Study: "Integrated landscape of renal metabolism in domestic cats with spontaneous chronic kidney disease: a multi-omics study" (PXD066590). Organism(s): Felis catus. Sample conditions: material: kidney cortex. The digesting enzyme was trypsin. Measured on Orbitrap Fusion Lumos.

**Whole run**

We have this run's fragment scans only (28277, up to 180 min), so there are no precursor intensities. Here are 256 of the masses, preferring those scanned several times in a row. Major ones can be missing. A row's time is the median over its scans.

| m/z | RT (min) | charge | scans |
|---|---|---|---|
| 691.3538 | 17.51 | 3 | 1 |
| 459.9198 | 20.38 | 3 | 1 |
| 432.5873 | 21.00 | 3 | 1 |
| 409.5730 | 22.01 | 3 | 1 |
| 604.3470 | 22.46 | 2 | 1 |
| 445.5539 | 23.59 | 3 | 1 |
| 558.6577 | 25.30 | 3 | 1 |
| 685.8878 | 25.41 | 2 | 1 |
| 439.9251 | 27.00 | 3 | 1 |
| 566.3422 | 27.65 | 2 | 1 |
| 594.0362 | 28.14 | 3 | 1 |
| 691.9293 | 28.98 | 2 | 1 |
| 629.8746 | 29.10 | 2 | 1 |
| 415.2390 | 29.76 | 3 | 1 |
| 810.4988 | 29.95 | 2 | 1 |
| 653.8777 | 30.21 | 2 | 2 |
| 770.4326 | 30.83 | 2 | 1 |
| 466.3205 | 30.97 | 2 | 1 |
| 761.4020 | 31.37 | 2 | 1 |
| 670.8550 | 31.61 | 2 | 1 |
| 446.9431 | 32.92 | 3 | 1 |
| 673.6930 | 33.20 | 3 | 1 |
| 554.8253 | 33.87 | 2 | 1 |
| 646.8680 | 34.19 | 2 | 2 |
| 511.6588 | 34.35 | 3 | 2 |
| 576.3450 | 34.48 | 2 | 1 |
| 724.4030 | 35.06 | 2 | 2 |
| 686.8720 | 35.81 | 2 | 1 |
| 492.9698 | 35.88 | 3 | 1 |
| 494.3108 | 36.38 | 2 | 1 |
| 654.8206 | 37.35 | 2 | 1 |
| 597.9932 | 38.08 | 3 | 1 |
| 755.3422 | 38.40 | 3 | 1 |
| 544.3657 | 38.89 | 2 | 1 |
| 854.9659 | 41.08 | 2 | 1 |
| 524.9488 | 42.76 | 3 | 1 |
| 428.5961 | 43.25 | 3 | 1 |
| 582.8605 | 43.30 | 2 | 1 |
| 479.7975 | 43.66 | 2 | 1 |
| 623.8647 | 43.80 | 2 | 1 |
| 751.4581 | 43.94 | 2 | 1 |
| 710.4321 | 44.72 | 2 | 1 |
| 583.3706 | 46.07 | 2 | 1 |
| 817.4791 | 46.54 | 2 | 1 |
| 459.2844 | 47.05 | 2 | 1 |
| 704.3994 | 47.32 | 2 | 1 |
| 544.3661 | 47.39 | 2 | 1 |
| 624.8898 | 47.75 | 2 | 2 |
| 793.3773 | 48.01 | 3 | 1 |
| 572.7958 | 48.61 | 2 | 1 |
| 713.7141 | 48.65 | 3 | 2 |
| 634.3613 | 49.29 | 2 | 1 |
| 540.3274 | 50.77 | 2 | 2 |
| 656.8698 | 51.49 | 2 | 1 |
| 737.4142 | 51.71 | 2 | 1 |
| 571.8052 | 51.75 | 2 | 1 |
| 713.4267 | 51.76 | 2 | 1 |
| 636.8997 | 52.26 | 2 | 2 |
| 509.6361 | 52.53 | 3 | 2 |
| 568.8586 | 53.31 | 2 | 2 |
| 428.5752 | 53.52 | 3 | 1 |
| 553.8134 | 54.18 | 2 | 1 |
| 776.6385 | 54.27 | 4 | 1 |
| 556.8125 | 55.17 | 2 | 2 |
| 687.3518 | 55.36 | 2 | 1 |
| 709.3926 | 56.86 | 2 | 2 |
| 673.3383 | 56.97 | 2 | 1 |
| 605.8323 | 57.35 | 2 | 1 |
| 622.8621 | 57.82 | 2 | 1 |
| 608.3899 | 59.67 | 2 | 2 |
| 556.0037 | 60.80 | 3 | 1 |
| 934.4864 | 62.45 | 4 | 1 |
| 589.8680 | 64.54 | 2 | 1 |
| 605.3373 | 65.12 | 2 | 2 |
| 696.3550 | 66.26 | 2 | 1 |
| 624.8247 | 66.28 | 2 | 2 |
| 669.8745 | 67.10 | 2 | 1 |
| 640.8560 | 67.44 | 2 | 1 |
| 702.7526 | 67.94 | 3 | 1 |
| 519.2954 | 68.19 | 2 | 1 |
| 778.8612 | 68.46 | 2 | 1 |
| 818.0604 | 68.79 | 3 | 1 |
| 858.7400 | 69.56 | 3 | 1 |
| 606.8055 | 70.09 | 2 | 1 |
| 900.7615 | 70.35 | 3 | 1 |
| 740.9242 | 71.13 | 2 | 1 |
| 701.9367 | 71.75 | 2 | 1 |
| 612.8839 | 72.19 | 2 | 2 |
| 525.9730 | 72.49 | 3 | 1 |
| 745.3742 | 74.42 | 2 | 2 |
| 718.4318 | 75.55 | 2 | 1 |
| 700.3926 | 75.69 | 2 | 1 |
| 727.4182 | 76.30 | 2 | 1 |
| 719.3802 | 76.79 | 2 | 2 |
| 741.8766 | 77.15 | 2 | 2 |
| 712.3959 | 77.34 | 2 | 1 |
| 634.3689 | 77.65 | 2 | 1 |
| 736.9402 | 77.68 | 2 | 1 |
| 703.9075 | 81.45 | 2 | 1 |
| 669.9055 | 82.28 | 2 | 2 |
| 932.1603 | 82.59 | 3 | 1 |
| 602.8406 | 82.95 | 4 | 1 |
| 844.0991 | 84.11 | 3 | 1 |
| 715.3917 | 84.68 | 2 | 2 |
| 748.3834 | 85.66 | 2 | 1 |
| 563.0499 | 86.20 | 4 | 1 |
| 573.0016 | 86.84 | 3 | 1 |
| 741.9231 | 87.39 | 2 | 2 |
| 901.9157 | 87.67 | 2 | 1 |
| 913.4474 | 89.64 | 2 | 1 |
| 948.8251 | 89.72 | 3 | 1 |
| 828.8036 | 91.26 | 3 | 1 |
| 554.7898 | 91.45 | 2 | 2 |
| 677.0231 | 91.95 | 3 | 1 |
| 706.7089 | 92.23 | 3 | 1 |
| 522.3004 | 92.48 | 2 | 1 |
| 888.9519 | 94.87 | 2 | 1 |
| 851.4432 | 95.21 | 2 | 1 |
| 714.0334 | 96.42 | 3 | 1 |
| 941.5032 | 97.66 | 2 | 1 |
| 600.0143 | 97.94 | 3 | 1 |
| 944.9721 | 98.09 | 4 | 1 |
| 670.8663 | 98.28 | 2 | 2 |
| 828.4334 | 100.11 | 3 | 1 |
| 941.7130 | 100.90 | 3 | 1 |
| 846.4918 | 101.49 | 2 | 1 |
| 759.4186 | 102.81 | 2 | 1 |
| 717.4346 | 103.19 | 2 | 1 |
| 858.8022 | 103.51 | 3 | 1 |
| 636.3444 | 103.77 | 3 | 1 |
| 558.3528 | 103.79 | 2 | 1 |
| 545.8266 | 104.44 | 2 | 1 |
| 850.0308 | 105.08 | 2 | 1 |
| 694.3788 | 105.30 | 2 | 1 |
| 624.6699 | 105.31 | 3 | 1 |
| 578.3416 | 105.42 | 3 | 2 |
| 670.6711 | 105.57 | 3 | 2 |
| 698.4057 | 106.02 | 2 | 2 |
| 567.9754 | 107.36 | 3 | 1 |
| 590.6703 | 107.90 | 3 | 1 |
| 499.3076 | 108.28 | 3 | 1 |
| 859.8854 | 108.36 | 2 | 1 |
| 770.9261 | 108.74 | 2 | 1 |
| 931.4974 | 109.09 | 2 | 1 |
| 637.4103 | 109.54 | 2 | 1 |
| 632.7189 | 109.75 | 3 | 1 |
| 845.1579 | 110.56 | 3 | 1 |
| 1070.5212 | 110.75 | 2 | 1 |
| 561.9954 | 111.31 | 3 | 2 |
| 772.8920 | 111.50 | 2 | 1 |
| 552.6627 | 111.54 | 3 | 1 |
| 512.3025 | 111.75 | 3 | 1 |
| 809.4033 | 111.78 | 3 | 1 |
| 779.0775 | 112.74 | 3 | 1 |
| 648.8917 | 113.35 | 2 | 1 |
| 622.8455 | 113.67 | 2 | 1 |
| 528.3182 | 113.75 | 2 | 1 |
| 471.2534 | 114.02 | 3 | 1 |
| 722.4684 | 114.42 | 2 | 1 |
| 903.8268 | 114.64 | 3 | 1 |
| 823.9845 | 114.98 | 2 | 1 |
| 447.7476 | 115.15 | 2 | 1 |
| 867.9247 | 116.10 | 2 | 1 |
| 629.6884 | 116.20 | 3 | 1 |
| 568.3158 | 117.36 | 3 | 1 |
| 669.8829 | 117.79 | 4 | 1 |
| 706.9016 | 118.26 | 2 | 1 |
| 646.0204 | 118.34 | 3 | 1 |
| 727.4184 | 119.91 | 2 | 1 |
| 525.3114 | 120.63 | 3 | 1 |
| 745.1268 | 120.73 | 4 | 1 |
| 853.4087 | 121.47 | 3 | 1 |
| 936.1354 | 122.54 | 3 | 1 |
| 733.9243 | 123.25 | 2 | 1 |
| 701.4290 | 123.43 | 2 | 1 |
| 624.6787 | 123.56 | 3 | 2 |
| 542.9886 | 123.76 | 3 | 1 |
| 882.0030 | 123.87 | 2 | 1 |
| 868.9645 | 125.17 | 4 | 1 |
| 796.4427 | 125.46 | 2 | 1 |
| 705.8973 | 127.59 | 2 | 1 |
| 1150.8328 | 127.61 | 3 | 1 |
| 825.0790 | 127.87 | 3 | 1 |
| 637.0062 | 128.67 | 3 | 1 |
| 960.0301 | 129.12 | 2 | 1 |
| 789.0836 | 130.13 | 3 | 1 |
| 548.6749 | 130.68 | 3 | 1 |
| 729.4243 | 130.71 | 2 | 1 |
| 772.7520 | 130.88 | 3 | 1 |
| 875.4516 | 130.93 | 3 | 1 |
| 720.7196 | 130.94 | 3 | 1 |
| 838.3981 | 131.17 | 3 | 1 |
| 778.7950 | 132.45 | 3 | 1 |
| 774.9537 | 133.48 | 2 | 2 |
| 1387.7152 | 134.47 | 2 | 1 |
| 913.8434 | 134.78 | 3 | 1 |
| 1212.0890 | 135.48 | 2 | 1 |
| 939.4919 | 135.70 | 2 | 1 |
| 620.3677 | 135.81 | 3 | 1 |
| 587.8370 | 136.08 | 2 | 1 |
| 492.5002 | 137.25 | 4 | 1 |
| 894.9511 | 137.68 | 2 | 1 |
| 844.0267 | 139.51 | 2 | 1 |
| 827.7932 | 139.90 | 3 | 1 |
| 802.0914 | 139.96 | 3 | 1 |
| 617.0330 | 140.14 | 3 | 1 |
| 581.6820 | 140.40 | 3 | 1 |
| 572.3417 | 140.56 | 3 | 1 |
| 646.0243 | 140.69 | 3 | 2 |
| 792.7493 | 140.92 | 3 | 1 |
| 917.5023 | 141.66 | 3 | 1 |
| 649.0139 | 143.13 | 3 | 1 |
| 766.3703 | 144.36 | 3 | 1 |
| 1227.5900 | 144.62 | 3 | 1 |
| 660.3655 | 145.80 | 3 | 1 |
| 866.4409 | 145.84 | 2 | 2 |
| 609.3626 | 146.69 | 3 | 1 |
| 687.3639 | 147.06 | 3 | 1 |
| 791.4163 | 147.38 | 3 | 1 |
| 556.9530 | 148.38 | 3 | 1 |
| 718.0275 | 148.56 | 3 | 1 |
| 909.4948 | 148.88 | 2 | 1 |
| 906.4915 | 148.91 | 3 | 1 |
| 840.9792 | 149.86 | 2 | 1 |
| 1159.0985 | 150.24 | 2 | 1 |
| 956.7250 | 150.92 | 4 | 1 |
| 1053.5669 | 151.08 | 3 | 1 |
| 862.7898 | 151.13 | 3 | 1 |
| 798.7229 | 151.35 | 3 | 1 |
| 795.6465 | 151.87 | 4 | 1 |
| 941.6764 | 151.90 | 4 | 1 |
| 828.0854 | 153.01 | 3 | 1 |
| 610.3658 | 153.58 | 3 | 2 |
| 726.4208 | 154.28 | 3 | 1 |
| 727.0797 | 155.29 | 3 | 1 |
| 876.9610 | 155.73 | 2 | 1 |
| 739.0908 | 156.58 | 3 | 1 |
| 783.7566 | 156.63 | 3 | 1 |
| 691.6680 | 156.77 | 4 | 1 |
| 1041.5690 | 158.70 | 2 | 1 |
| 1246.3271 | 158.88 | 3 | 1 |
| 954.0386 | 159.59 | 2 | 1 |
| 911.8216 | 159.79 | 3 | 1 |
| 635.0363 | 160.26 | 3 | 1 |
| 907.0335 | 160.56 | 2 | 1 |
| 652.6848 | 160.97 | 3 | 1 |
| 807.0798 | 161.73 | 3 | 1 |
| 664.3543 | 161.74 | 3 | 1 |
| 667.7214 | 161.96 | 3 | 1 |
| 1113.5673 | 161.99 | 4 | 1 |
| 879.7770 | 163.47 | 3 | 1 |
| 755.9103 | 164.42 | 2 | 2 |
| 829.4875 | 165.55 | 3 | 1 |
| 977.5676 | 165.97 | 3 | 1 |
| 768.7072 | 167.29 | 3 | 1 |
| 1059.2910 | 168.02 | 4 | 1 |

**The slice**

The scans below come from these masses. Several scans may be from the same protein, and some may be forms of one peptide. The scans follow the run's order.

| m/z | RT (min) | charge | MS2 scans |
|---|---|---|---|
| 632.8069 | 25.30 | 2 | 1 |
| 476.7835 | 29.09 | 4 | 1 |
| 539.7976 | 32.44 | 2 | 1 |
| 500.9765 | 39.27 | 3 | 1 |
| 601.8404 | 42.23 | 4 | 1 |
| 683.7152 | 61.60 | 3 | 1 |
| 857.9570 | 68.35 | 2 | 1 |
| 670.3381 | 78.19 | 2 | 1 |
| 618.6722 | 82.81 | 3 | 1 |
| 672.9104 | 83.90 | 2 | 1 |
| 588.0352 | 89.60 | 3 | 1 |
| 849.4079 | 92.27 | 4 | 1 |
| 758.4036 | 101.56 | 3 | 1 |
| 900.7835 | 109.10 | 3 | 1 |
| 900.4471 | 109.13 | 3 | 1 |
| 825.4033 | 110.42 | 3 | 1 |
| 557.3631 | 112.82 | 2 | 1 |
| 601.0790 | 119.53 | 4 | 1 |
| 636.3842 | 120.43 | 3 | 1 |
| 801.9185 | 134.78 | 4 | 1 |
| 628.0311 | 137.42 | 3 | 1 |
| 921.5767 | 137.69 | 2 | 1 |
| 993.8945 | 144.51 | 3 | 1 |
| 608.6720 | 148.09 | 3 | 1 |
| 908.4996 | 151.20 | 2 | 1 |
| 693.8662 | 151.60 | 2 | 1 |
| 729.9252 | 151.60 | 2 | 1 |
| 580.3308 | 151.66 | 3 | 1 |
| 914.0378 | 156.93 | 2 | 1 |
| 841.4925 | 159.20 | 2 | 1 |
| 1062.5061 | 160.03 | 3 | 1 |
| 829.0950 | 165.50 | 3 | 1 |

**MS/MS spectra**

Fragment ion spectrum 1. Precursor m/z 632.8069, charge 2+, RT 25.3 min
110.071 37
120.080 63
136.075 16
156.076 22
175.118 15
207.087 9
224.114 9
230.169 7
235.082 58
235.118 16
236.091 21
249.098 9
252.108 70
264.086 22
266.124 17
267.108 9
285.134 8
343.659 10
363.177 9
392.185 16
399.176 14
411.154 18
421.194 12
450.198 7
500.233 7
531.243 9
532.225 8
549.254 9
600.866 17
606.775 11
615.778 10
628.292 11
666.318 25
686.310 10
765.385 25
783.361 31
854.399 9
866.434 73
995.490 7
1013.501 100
Plausible peptides:
  NHFTVAQYER (confidence 0.99)
From: Sulfotransferase (LOC101086557, A0ABI7X3L8)
Assigned peaks:
mz,ion
175.118,y1
666.318,y5
765.385,y6
866.434,y7
1013.501,y8
252.108,b2
399.176,b3
450.198,y3-NH3
995.490,y8-H2O
235.082,b2-NH3
224.114,a2
285.134,HF internal
110.071,immonium H
120.080,immonium F
136.075,immonium Y

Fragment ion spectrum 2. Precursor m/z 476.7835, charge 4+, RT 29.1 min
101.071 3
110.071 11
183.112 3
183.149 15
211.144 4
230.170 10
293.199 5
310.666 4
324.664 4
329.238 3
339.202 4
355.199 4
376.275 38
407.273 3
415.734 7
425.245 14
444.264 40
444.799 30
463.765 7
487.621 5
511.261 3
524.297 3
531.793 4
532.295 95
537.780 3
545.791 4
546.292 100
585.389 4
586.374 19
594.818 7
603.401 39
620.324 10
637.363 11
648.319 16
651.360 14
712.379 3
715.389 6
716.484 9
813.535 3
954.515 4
Plausible peptides:
  (tmt)-VDERPQHPLQVK(tmt) (confidence 0.99)
From: Phosphatidylethanolamine-binding protein 1 (PEBP1, A0ABI7Z938)
Assigned peaks:
mz,ion
376.275,y1
603.401,y3
716.484,y4
813.535,y5
407.273,y5++
487.621,y10+++
329.238,b1
444.264,b2
954.515,b6
546.292,b7++
594.818,b8++
651.360,b9++
715.389,b10++
585.389,y3-H2O
586.374,y3-NH3
712.379,b4-NH3
537.780,b7-NH3++
183.149,PL-CO internal
211.144,PL internal
339.202,PLQ internal
511.261,ERPQ internal
101.071,immonium Q
110.071,immonium H
230.170,tag ion

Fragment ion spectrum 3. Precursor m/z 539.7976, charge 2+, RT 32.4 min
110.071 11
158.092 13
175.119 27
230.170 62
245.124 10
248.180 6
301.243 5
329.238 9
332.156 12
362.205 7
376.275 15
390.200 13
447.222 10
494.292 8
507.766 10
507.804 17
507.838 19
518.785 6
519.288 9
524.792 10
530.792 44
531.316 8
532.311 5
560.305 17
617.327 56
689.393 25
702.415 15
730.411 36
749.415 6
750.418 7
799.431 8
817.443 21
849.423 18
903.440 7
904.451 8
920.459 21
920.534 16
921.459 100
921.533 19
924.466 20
Plausible peptides:
  (tmt)-C(cam)GLGISSR (confidence 0.99)
From: Polymeric immunoglobulin receptor (PIGR, A0ABI7W8F2)
Assigned peaks:
mz,ion
175.119,y1
519.288,y5
689.393,y7
390.200,b1
447.222,b2
560.305,b3
617.327,b4
730.411,b5
817.443,b6
158.092,y1-NH3
245.124,y2-NH3
332.156,y3-NH3
799.431,b6-H2O
362.205,a1
532.311,a3
702.415,a5
530.792,precursor-H2O++
230.170,tag ion

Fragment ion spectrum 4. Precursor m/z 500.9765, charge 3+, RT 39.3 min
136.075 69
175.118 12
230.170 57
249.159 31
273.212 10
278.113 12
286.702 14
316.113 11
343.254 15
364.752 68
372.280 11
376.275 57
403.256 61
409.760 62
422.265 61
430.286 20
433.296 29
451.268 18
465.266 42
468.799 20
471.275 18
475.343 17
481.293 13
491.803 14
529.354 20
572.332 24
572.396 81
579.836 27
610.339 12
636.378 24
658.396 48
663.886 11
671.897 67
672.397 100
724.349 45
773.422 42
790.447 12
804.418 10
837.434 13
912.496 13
Plausible peptides:
  (tmt)-LSVEDRPVK(tmt) (confidence 0.99)
From: Polymeric immunoglobulin receptor (PIGR, A0ABI7W8F2)
Assigned peaks:
mz,ion
376.275,y1
475.343,y2
572.396,y3
286.702,y3++
364.752,y4++
422.265,y5++
579.836,y8++
343.254,b1
430.286,b2
529.354,b3
658.396,b4
773.422,b5
465.266,b6++
912.496,b6-NH3
230.170,tag ion

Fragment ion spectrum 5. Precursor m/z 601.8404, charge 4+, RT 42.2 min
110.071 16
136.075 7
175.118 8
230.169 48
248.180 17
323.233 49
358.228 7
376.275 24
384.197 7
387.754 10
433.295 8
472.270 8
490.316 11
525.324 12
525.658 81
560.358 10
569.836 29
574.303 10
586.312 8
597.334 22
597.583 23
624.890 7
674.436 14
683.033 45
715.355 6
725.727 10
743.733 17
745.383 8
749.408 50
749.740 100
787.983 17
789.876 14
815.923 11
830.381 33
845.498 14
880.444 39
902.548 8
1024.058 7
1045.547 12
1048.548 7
Plausible peptides:
  (tmt)-QNNEDGSGLK(tmt)EELRK(tmt) (confidence 0.99)
From: Glutathione-dependent dehydroascorbate reductase (GSTO1, A0ABI7VZB1)
Assigned peaks:
mz,ion
376.275,y1
323.233,y3++
387.754,y4++
787.983,y10++
525.658,y10+++
845.498,y11++
1024.058,y14++
358.228,b1
472.270,b2
586.312,b3
715.355,b4
830.381,b5
815.923,b11++
880.444,b12++
597.334,precursor-H2O++++
597.583,precursor-NH3++++
230.169,tag ion

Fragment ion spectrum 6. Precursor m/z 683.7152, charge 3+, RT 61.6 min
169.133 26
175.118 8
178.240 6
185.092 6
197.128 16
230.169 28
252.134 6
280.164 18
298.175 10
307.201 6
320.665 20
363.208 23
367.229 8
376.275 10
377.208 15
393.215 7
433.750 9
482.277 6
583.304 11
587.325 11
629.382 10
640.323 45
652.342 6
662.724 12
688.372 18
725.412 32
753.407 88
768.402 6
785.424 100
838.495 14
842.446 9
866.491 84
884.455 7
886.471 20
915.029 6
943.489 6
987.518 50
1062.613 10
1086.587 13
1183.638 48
Plausible peptides:
  (tmt)-HSEGLLPVTTPTAVNQR (confidence 0.99)
From: Amino acid transporter transmembrane domain-containing protein (SLC38A3, A0ABI7YV16)
Assigned peaks:
mz,ion
175.118,y1
587.325,y5
688.372,y6
785.424,y7
393.215,y7++
886.471,y8
987.518,y9
1086.587,y10
1183.638,y11
367.229,b1
583.304,b3
640.323,b4
320.665,b4++
753.407,b5
377.208,b5++
866.491,b6
433.750,b6++
482.277,b7++
1062.613,b8
768.402,y7-NH3
725.412,y14-NH3++
838.495,a6
169.133,PV-CO internal
197.128,PV internal
280.164,PVT-H2O internal
298.175,PVT internal
230.169,tag ion

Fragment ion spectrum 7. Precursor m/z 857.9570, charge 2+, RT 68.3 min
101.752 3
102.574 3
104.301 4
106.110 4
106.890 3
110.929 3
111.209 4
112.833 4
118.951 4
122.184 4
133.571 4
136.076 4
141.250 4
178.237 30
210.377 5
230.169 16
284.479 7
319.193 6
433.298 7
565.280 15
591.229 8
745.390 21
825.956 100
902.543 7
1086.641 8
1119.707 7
Plausible peptides:
  (tmt)-GYDM(ox)TIQVEGK(tmt) (confidence 0.90)
From: Pregnancy zone protein-like (PZP, A0ABI7YCX2)
Assigned peaks:
mz,ion
433.298,y2
902.543,y6
565.280,b3
1086.641,y8-CH4SO
825.956,precursor-CH4SO++
136.076,immonium Y
230.169,tag ion

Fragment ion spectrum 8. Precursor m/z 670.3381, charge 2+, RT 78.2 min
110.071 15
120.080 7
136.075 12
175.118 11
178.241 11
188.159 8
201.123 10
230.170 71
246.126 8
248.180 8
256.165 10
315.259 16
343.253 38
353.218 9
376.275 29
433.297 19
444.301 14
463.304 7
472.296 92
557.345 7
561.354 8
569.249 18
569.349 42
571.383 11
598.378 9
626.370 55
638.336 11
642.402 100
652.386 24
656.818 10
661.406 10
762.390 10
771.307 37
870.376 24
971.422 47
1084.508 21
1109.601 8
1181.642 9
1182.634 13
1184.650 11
Plausible peptides: unassigned

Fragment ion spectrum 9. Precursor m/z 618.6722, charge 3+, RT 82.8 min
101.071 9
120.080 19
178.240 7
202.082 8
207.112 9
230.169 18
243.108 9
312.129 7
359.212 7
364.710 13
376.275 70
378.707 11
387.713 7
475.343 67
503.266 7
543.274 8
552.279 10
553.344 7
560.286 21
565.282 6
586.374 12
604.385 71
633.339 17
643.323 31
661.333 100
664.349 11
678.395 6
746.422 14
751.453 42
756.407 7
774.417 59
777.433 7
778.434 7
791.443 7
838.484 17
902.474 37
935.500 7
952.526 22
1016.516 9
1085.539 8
Plausible peptides:
  (tmt)-ESGGTLQNSFEVK(tmt) (confidence 0.99)
From: Pregnancy zone protein-like (PZP, A0ABI7YCX2)
Assigned peaks:
mz,ion
376.275,y1
475.343,y2
604.385,y3
751.453,y4
838.484,y5
952.526,y6
359.212,b1
503.266,b3
560.286,b4
661.333,b5
774.417,b6
902.474,b7
1016.516,b8
586.374,y3-H2O
935.500,y6-NH3
643.323,b5-H2O
756.407,b6-H2O
1085.539,b9-H2O
633.339,a5
746.422,a6
202.082,NS internal
243.108,QN internal
101.071,immonium Q
120.080,immonium F
230.169,tag ion

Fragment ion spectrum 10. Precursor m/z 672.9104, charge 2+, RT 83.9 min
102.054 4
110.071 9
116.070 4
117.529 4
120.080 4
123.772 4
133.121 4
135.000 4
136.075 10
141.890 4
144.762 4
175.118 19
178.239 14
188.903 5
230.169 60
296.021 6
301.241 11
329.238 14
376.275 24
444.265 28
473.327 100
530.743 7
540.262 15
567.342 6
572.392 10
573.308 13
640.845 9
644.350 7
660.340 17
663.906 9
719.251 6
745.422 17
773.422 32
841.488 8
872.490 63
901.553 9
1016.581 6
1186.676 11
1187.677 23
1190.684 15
Plausible peptides:
  (tmt)-VDESLVPK(tmt) (confidence 0.99)
From: Solute carrier family 17 member 3 (SLC17A3, A0ABI7YF84)
Assigned peaks:
mz,ion
376.275,y1
473.327,y2
572.392,y3
901.553,y6
1016.581,y7
329.238,b1
444.265,b2
573.308,b3
660.340,b4
773.422,b5
872.490,b6
301.241,a1
745.422,a5
663.906,precursor-H2O++
102.054,immonium E
230.169,tag ion

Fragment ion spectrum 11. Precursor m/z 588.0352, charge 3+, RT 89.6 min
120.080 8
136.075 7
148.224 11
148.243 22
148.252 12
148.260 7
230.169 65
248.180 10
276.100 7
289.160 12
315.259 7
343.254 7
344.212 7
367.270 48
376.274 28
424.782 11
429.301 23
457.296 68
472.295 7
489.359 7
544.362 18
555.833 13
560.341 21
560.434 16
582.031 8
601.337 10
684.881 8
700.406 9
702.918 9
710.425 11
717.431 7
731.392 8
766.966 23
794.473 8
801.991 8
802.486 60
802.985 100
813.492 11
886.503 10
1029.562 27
Plausible peptides:
  (tmt)-LEEVLTN(deam)K(tmt)K(tmt) (confidence 0.99)
From: Glutathione-dependent dehydroascorbate reductase (GSTO1, A0ABI7VZB1)
Assigned peaks:
mz,ion
376.274,y1
367.270,y2++
424.782,y3++
710.425,y8++
343.254,b1
472.295,b2
601.337,b3
700.406,b4
813.492,b5
1029.562,b7
315.259,a1
582.031,precursor-H2O+++
230.169,tag ion

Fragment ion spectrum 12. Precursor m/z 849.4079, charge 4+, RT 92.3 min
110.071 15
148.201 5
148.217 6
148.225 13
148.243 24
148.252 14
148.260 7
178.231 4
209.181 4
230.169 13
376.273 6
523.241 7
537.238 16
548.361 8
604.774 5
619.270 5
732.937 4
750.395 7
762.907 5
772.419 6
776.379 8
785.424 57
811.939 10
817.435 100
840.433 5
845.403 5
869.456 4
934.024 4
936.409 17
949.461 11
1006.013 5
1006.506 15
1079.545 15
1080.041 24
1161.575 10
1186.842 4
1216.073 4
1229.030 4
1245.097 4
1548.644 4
Plausible peptides:
  (tmt)-QMGTEC(cam)HYFIC(cam)DVGNREEVYQTAK(tmt) isolated at M+1 (confidence 0.90)
From: Ketoreductase domain-containing protein (DHRS3, A0ABI8AP08)
Assigned peaks:
mz,ion
376.273,y1
548.361,y3
811.939,y12++
869.456,y13++
949.461,y14++
1006.013,y15++
1079.545,y16++
776.379,b5
936.409,b6
537.238,b7++
110.071,immonium H
230.169,tag ion
1006.506,y15++ M+1
1080.041,y16++ M+1

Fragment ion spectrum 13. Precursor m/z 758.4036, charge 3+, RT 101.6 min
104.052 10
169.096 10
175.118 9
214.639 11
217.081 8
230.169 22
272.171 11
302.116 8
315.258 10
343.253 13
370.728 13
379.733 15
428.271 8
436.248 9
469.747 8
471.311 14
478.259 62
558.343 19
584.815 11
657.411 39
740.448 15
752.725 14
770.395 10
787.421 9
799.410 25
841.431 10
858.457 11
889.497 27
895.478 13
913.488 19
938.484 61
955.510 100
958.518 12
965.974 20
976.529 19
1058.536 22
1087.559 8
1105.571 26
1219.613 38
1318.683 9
Plausible peptides:
  (tmt)-IQSVTMSENVPAMVERPR (confidence 0.99)
From: Pregnancy zone protein-like (PZP, A0ABI7YCX2)
Assigned peaks:
mz,ion
175.118,y1
272.171,y2
428.271,y3
214.639,y3++
787.421,y6
858.457,y7
955.510,y8
478.259,y8++
584.815,y10++
965.974,y17++
343.253,b1
471.311,b2
558.343,b3
657.411,b4
889.497,b6
976.529,b7
1105.571,b8
1219.613,b9
1318.683,b10
770.395,y6-NH3
841.431,y7-NH3
938.484,y8-NH3
469.747,y8-NH3++
740.448,b5-H2O
958.518,b7-H2O
1087.559,b8-H2O
315.258,a1
752.725,precursor-NH3+++
169.096,PA internal
217.081,SE internal
104.052,immonium M
230.169,tag ion

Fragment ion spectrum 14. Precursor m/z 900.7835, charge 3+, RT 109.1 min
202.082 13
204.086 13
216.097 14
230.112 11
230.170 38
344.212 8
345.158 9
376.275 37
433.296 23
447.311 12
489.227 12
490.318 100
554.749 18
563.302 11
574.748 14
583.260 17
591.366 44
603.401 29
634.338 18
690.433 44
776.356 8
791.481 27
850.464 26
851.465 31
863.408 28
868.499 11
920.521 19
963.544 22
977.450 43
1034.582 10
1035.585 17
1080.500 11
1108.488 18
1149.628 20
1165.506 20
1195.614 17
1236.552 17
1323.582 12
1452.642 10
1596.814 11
Plausible peptides:
  (tmt)-EFGANDNMGASQVTQETSLGGK(tmt) isolated at M+1 (confidence 0.99)
From: Polymeric immunoglobulin receptor (PIGR, A0ABI7W8F2)
Assigned peaks:
mz,ion
376.275,y1
433.296,y2
490.318,y3
603.401,y4
690.433,y5
791.481,y6
920.521,y7
1149.628,y9
563.302,b3
634.338,b4
863.408,b6
977.450,b7
1108.488,b8
1165.506,b9
1236.552,b10
1323.582,b11
1080.500,a8
216.097,SQ internal
230.112,TQ internal
230.170,tag ion

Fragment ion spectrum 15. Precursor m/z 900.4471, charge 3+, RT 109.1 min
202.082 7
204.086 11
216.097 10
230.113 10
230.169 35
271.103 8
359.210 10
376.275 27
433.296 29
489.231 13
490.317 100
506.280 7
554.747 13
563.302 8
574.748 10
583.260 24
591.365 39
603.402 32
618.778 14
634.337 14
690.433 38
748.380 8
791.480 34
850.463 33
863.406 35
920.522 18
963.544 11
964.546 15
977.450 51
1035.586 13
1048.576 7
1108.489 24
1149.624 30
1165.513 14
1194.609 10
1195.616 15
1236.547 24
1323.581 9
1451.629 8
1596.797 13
Plausible peptides:
  (tmt)-EFGANDNMGASQVTQETSLGGK(tmt) (confidence 0.99)
From: Polymeric immunoglobulin receptor (PIGR, A0ABI7W8F2)
Assigned peaks:
mz,ion
376.275,y1
433.296,y2
490.317,y3
603.402,y4
690.433,y5
791.480,y6
920.522,y7
1048.576,y8
1149.624,y9
359.210,b1
506.280,b2
563.302,b3
634.337,b4
748.380,b5
863.406,b6
977.450,b7
1108.489,b8
1165.513,b9
1236.547,b10
1323.581,b11
1451.629,b12
216.097,SQ internal
230.113,TQ internal
230.169,tag ion

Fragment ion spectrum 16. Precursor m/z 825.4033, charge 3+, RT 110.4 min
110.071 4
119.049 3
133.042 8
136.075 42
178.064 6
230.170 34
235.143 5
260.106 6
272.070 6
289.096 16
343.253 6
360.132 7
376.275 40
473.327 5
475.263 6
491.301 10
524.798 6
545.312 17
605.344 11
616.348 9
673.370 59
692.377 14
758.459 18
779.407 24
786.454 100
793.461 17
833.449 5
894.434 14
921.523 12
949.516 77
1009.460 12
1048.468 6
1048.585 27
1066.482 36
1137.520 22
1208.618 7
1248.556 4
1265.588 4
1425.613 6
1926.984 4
Plausible peptides:
  (tmt)-LSDAGIYVC(cam)QAGDDSSNDK(tmt) isolated at M+1 (confidence 0.99)
From: Polymeric immunoglobulin receptor (PIGR, A0ABI7W8F2)
Assigned peaks:
mz,ion
376.275,y1
491.301,y2
605.344,y3
692.377,y4
779.407,y5
894.434,y6
1009.460,y7
1066.482,y8
1137.520,y9
1265.588,y10
1425.613,y11
343.253,b1
545.312,b3
616.348,b4
673.370,b5
786.454,b6
949.516,b7
1048.585,b8
1208.618,b9
1048.468,y8-H2O
1248.556,y10-NH3
758.459,a6
921.523,a7
260.106,VC(cam) internal
289.096,C(cam)Q internal
360.132,C(cam)QA internal
133.042,immonium C(cam)
136.075,immonium Y
230.170,tag ion

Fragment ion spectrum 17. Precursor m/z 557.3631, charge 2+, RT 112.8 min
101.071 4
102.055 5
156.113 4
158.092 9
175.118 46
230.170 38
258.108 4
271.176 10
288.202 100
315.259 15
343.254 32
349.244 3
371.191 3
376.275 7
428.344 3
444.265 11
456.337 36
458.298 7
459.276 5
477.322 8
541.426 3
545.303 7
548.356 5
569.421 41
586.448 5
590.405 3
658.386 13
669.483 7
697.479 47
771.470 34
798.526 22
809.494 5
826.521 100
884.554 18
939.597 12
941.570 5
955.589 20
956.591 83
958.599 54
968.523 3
Plausible peptides:
  (tmt)-LLLQEIR (confidence 0.98)
From: Pregnancy zone protein-like (PZP, A0ABI7YCX2)
Assigned peaks:
mz,ion
175.118,y1
288.202,y2
545.303,y4
658.386,y5
771.470,y6
343.254,b1
456.337,b2
569.421,b3
697.479,b4
826.521,b5
939.597,b6
158.092,y1-NH3
271.176,y2-NH3
809.494,b5-NH3
315.259,a1
428.344,a2
541.426,a3
669.483,a4
798.526,a5
548.356,precursor-H2O++
258.108,QE internal
371.191,LQE internal
101.071,immonium Q
102.055,immonium E
230.170,tag ion

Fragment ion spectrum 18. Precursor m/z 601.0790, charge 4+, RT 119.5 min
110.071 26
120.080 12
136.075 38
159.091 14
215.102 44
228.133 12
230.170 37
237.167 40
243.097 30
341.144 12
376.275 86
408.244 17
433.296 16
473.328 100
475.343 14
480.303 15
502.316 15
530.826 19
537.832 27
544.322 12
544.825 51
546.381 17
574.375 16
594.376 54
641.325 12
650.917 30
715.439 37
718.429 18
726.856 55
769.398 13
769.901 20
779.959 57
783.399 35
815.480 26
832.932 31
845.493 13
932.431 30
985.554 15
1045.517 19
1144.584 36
Plausible peptides:
  (tmt)-C(cam)INAEDIVHNGIVYTPK(tmt) (confidence 0.99)
From: Pregnancy zone protein-like (PZP, A0ABI7YCX2)
Assigned peaks:
mz,ion
376.275,y1
473.328,y2
237.167,y2++
574.375,y3
932.431,b6
1045.517,b7
1144.584,b8
641.325,b9++
726.856,b11++
783.399,b12++
832.932,b13++
228.133,IN internal
110.071,immonium H
136.075,immonium Y
230.170,tag ion

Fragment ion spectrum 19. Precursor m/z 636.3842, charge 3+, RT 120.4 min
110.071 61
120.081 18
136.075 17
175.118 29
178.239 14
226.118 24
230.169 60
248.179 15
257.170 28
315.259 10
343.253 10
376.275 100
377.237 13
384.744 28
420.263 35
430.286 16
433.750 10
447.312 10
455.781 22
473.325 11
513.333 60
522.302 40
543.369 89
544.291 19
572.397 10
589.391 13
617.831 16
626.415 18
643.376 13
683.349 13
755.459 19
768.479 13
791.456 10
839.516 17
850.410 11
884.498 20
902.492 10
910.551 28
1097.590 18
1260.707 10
Plausible peptides:
  (tmt)-SILPQAALEEIHK(tmt) (confidence 0.98)
From: Ketoreductase domain-containing protein (DHRS3, A0ABI8AP08)
Assigned peaks:
mz,ion
376.275,y1
513.333,y2
257.170,y2++
626.415,y3
755.459,y4
884.498,y5
430.286,b2
543.369,b3
768.479,b5
839.516,b6
910.551,b7
433.750,y5-H2O++
226.118,PQ internal
110.071,immonium H
230.169,tag ion

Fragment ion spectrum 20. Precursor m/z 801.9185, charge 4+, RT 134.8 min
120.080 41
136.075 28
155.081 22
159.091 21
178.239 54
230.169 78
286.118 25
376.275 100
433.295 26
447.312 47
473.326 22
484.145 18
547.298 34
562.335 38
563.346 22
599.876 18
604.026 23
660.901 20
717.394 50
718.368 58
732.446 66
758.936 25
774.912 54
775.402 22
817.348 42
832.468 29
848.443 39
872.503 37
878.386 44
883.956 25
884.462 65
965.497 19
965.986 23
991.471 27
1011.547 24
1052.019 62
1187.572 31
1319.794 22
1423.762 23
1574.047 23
Plausible peptides: no peptide assigned

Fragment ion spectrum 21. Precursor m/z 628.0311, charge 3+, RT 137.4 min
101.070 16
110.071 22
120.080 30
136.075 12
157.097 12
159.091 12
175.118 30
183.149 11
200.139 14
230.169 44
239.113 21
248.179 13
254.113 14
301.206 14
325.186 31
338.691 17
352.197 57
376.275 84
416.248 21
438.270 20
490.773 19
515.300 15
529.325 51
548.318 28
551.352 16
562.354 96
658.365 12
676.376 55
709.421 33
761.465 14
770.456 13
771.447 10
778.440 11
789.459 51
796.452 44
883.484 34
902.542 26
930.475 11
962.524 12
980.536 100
Plausible peptides:
  THLPVQLLPSSFWK(tmt) (confidence 0.99)
From: Sulfotransferase (LOC101086557, A0ABI7X3L8)
Assigned peaks:
mz,ion
376.275,y1
562.354,y2
709.421,y3
796.452,y4
883.484,y5
980.536,y6
490.773,y6++
239.113,b2
352.197,b3
548.318,b5
676.376,b6
338.691,b6++
789.459,b7
902.542,b8
778.440,y4-H2O
962.524,y6-H2O
658.365,b6-H2O
771.447,b7-H2O
761.465,a7
325.186,PVQ internal
438.270,LPVQ internal
551.352,PVQLL internal
101.070,immonium Q
110.071,immonium H
120.080,immonium F
159.091,immonium W
230.169,tag ion

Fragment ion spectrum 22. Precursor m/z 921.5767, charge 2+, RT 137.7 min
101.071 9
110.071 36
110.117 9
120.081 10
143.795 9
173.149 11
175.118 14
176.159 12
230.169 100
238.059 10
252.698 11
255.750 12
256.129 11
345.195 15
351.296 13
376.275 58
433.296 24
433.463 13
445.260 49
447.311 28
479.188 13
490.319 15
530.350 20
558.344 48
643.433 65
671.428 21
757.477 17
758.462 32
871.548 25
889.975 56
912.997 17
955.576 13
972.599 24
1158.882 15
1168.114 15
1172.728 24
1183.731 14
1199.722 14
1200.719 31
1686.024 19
Plausible peptides:
  (tmt)-SQIISLTLNPVAK(tmt) (confidence 0.99)
From: Polymeric immunoglobulin receptor (PIGR, A0ABI7W8F2)
Assigned peaks:
mz,ion
376.275,y1
447.311,y2
643.433,y4
757.477,y5
445.260,b2
558.344,b3
671.428,b4
758.462,b5
871.548,b6
972.599,b7
1199.722,b9
955.576,b7-NH3
530.350,a3
101.071,immonium Q
230.169,tag ion

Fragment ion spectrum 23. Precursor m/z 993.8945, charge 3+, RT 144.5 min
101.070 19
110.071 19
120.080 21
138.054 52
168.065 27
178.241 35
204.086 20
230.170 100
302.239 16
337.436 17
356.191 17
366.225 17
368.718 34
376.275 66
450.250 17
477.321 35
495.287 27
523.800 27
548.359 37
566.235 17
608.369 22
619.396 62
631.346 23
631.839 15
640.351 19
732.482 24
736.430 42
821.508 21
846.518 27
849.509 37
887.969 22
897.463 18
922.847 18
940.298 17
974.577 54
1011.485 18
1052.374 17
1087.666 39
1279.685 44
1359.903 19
Plausible peptides: unidentified

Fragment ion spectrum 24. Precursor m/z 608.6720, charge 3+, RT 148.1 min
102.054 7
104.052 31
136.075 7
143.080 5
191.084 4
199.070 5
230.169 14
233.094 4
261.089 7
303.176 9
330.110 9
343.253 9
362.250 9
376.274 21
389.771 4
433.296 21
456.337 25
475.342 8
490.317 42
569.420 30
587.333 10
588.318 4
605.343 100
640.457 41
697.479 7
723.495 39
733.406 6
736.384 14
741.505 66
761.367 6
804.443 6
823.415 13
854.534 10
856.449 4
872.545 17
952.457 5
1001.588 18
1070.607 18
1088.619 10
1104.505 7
Plausible peptides:
  (tmt)-ILYYSSFDVMK(tmt) (confidence 0.90)
From: Sulfotransferase (LOC101086557, A0ABI7X3L8)
Assigned peaks:
mz,ion
376.274,y1
343.253,b1
456.337,b2
104.052,immonium M
136.075,immonium Y
230.169,tag ion

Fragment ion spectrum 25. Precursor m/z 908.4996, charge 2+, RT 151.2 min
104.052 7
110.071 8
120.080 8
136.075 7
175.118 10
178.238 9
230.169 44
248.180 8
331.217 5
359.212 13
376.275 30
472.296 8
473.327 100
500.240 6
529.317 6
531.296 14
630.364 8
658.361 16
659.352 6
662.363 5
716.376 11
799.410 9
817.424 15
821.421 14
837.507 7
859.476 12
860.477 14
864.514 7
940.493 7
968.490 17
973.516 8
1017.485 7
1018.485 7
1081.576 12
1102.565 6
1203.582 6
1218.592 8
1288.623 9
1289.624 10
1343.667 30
Plausible peptides:
  (tmt)-ELGEYFLFDPK(tmt) (confidence 0.99)
From: Diaphanous related formin 1 (DIAPH1, A0ABI8AE15)
Assigned peaks:
mz,ion
376.275,y1
473.327,y2
359.212,b1
472.296,b2
529.317,b3
658.361,b4
821.421,b5
968.490,b6
1081.576,b7
1343.667,b9
331.217,a1
630.364,a4
940.493,a6
120.080,immonium F
136.075,immonium Y
230.169,tag ion

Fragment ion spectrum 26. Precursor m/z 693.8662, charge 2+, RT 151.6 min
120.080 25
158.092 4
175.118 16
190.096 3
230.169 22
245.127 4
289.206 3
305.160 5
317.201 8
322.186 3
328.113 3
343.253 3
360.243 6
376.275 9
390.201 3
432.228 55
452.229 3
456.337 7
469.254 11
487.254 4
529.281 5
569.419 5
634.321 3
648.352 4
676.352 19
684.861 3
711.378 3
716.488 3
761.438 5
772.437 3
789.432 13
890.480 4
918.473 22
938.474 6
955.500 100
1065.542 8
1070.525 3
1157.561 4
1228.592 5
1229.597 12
Plausible peptides:
  (tmt)-SDPFLEFFR (confidence 0.99)
From: C2 domain-containing protein (CPNE1, A0ABI7ZVQ2)
Assigned peaks:
mz,ion
175.118,y1
322.186,y2
469.254,y3
711.378,y5
955.500,y7
1070.525,y8
317.201,b1
432.228,b2
529.281,b3
676.352,b4
789.432,b5
918.473,b6
1065.542,b7
158.092,y1-NH3
305.160,y2-NH3
452.229,y3-NH3
938.474,y7-NH3
289.206,a1
648.352,a4
761.438,a5
890.480,a6
684.861,precursor-H2O++
245.127,PF internal
390.201,FLE internal
487.254,PFLE internal
634.321,PFLEF internal
120.080,immonium F
230.169,tag ion

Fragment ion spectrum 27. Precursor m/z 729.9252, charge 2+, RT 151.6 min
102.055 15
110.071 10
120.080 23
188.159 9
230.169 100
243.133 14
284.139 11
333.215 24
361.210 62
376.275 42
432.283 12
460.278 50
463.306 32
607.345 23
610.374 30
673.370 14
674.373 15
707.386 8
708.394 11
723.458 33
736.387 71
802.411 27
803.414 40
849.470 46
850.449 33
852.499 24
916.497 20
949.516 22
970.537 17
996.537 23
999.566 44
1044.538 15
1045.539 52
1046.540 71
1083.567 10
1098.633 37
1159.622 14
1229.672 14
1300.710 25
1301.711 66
Plausible peptides:
  (tmt)-MVFQ(deam)LFSK(tmt) (confidence 0.99)
From: Glutathione-dependent dehydroascorbate reductase (GSTO1, A0ABI7VZB1)
Assigned peaks:
mz,ion
376.275,y1
463.306,y2
610.374,y3
723.458,y4
852.499,y5
999.566,y6
1098.633,y7
361.210,b1
460.278,b2
607.345,b3
736.387,b4
849.470,b5
996.537,b6
1083.567,b7
333.215,a1
432.283,a2
708.394,a4
243.133,Q(deam)L internal
120.080,immonium F
230.169,tag ion

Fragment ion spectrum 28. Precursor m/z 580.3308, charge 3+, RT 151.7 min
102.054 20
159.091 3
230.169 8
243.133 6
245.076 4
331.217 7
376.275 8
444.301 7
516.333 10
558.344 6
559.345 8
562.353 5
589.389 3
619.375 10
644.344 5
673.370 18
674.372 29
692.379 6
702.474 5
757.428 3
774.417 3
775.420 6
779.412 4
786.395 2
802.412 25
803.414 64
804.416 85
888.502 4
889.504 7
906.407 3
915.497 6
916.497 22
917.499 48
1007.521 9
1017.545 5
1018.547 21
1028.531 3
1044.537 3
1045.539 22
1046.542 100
Plausible peptides:
  (tmt)-SVFESLDLGWK(tmt) (confidence 0.90)
From: Vacuolar proton pump subunit B (ATP6V1B1, A0ABI7XNK7)
Assigned peaks:
mz,ion
376.275,y1
562.353,y2
619.375,y3
692.379,b4
779.412,b5
1007.521,b7
674.372,b4-H2O
102.054,immonium E
159.091,immonium W
230.169,tag ion

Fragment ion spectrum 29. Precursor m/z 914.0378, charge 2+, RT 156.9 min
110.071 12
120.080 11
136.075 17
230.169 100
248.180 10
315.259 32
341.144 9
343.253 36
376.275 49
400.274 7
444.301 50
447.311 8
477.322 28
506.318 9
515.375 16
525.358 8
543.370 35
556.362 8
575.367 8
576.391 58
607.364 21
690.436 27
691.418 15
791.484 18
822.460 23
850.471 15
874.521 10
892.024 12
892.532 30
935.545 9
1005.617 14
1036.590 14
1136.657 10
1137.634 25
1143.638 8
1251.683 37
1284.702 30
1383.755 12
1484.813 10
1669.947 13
Plausible peptides:
  (tmt)-LTVFTTLMDVTK(tmt) (confidence 0.99)
From: Acid ceramidase (ASAH1, A0ABI7WUS1)
Assigned peaks:
mz,ion
376.275,y1
477.322,y2
576.391,y3
691.418,y4
822.460,y5
935.545,y6
1036.590,y7
1137.634,y8
1284.702,y9
1484.813,y11
343.253,b1
444.301,b2
543.370,b3
690.436,b4
791.484,b5
892.532,b6
1005.617,b7
1136.657,b8
1251.683,b9
525.358,b3-H2O
874.521,b6-H2O
315.259,a1
515.375,a3
120.080,immonium F
230.169,tag ion

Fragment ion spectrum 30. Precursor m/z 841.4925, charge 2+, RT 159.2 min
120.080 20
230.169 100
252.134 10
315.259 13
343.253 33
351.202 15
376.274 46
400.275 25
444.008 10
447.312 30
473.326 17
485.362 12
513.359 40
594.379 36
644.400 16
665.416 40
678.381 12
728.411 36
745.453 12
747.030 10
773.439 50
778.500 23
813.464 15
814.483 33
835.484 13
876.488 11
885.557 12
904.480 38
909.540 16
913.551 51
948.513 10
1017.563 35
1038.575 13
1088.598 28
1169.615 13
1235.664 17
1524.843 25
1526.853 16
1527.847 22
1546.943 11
Plausible peptides:
  (tmt)-LGLMEMIAFAK(tmt) (confidence 0.99)
From: Glycerol-3-phosphate dehydrogenase [NAD(+)] (GPD1L, A0ABI7WYZ4)
Assigned peaks:
mz,ion
376.274,y1
447.312,y2
594.379,y3
665.416,y4
778.500,y5
909.540,y6
1038.575,y7
1169.615,y8
343.253,b1
400.275,b2
513.359,b3
644.400,b4
773.439,b5
904.480,b6
1017.563,b7
1088.598,b8
1235.664,b9
315.259,a1
485.362,a3
876.488,a6
120.080,immonium F
230.169,tag ion

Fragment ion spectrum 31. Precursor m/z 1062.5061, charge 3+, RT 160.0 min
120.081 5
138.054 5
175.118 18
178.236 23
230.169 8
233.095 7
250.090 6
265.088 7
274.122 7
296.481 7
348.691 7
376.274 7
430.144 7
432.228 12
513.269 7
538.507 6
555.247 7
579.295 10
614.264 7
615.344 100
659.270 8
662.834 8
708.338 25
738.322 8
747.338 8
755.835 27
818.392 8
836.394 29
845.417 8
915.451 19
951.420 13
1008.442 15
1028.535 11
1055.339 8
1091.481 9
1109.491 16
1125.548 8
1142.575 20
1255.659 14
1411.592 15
Plausible peptides:
  (tmt)-SDFEQN(deam)GTMGNVC(cam)LFLNLANDPTIER (confidence 0.99)
From: Vacuolar proton pump subunit B (ATP6V1B1, A0ABI7XNK7)
Assigned peaks:
mz,ion
175.118,y1
615.344,y5
915.451,y8
1028.535,y9
1142.575,y10
1255.659,y11
432.228,b2
579.295,b3
708.338,b4
836.394,b5
951.420,b6
1008.442,b7
1109.491,b8
1411.592,b11
1125.548,y10-NH3
818.392,b5-H2O
1091.481,b8-H2O
233.095,TM internal
274.122,C(cam)L internal
120.081,immonium F
230.169,tag ion

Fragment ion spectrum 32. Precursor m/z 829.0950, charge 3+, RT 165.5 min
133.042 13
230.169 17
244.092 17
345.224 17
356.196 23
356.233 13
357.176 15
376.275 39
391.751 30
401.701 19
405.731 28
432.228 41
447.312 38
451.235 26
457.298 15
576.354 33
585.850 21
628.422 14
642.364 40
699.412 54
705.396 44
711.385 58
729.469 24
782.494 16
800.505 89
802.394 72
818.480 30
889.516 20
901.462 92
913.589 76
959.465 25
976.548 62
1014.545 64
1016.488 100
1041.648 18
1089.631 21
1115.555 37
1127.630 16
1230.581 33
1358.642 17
Plausible peptides:
  (tmt)-SDPLC(cam)VLLQDVGGGNWAELGR (confidence 0.99)
From: C2 domain-containing protein (CPNE1, A0ABI7ZVQ2)
Assigned peaks:
mz,ion
345.224,y3
959.465,y9
1016.488,y10
1115.555,y11
1230.581,y12
1358.642,y13
432.228,b2
642.364,b4
802.394,b5
901.462,b6
1014.545,b7
1127.630,b8
357.176,LQD internal
133.042,immonium C(cam)
230.169,tag ion
Probable co-eluting peptide: (tmt)-VLSVTAIQENLISALEEAK(tmt) (3+, m/z 829.49): y1 376.275, y2 447.312, y3 576.354, b4 628.422, y4 705.396, b5 729.469, b6 800.505, y5 818.480, y6 889.516, b7 913.589, y7 976.548, b8 1041.648, y8 1089.631

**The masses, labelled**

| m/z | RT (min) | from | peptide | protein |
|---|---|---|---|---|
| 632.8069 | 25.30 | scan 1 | NHFTVAQYER | Sulfotransferase (A0ABI7X3L8) |
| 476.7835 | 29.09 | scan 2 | (tmt)-VDERPQHPLQVK(tmt) | PEBP1 |
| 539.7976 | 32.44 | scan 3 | (tmt)-C(cam)GLGISSR | PIGR |
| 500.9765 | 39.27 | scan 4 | (tmt)-LSVEDRPVK(tmt) | PIGR |
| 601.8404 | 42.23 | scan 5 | (tmt)-QNNEDGSGLK(tmt)EELRK(tmt) | GSTO1 |
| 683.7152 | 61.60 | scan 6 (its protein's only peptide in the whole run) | (tmt)-HSEGLLPVTTPTAVNQR | SLC38A3 (rests on one peptide) |
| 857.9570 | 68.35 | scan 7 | (tmt)-GYDM(ox)TIQVEGK(tmt) | PZP |
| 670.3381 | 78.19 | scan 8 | unlabelled | - |
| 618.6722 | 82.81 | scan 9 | (tmt)-ESGGTLQNSFEVK(tmt) | PZP |
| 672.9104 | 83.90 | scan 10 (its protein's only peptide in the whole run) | (tmt)-VDESLVPK(tmt) | SLC17A3 (rests on one peptide) |
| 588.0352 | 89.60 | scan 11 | (tmt)-LEEVLTN(deam)K(tmt)K(tmt) | GSTO1 |
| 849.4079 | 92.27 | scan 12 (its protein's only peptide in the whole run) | (tmt)-QMGTEC(cam)HYFIC(cam)DVGNREEVYQTAK(tmt) isolated at M+1 | DHRS3 (rests on one peptide) |
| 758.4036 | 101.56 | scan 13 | (tmt)-IQSVTMSENVPAMVERPR | PZP |
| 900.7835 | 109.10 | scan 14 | (tmt)-EFGANDNMGASQVTQETSLGGK(tmt) isolated at M+1 | PIGR |
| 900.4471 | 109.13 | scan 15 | (tmt)-EFGANDNMGASQVTQETSLGGK(tmt) | PIGR |
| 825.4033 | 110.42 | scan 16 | (tmt)-LSDAGIYVC(cam)QAGDDSSNDK(tmt) isolated at M+1 | PIGR |
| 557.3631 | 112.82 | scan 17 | (tmt)-LLLQEIR | PZP |
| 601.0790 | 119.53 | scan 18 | (tmt)-C(cam)INAEDIVHNGIVYTPK(tmt) | PZP |
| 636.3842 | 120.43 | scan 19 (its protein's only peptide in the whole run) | (tmt)-SILPQAALEEIHK(tmt) | DHRS3 (rests on one peptide) |
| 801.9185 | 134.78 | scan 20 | unlabelled | - |
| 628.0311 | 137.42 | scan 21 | THLPVQLLPSSFWK(tmt) | Sulfotransferase (A0ABI7X3L8) |
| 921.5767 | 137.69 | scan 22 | (tmt)-SQIISLTLNPVAK(tmt) | PIGR |
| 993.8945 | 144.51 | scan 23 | unlabelled | - |
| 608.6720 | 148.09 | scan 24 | (tmt)-ILYYSSFDVMK(tmt) | Sulfotransferase (A0ABI7X3L8) |
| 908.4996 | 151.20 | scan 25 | (tmt)-ELGEYFLFDPK(tmt) | DIAPH1 |
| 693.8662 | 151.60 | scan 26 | (tmt)-SDPFLEFFR | CPNE1 |
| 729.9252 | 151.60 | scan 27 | (tmt)-MVFQ(deam)LFSK(tmt) | GSTO1 |
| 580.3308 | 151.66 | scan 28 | (tmt)-SVFESLDLGWK(tmt) | ATP6V1B1 |
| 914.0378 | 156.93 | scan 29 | (tmt)-LTVFTTLMDVTK(tmt) | ASAH1 |
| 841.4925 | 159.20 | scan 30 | (tmt)-LGLMEMIAFAK(tmt) | GPD1L |
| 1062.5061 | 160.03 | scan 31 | (tmt)-SDFEQN(deam)GTMGNVC(cam)LFLNLANDPTIER | ATP6V1B1 |
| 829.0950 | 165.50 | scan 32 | (tmt)-SDPLC(cam)VLLQDVGGGNWAELGR | CPNE1 |

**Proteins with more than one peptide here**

- Scans 1, 21 and 24: 3 peptides of Sulfotransferase (LOC101086557, A0ABI7X3L8). These scans cover residues 107-120, 223-233 and 266-275 of its 295 residues.
- Scans 3, 4, 14, 15, 16 and 22: 5 peptides of Polymeric immunoglobulin receptor (PIGR, A0ABI7W8F2). These scans cover residues 110-117, 212-230, 523-535, 600-608 and 687-708 of its 760 residues.
- Scans 5, 11 and 27: 3 peptides of Glutathione-dependent dehydroascorbate reductase (GSTO1, A0ABI7VZB1). These scans cover residues 190-197, 209-223 and 228-236 of its 316 residues.
- Scans 7, 9, 13, 17 and 18: 5 peptides of Pregnancy zone protein-like (PZP, A0ABI7YCX2). These scans cover residues 207-219, 313-323, 641-657, 717-734 and 1306-1312 of its 1485 residues.
- Scans 12 and 19: 2 peptides of Ketoreductase domain-containing protein (DHRS3, A0ABI8AP08). These scans cover residues 118-141 and 308-320 of its 335 residues.
- Scans 26 and 32: 2 peptides of C2 domain-containing protein (CPNE1, A0ABI7ZVQ2). These scans cover residues 107-127 and 239-247 of its 618 residues.
- Scans 28 and 31: 2 peptides of Vacuolar proton pump subunit B (ATP6V1B1, A0ABI7XNK7). These scans cover residues 240-265 and 466-476 of its 513 residues.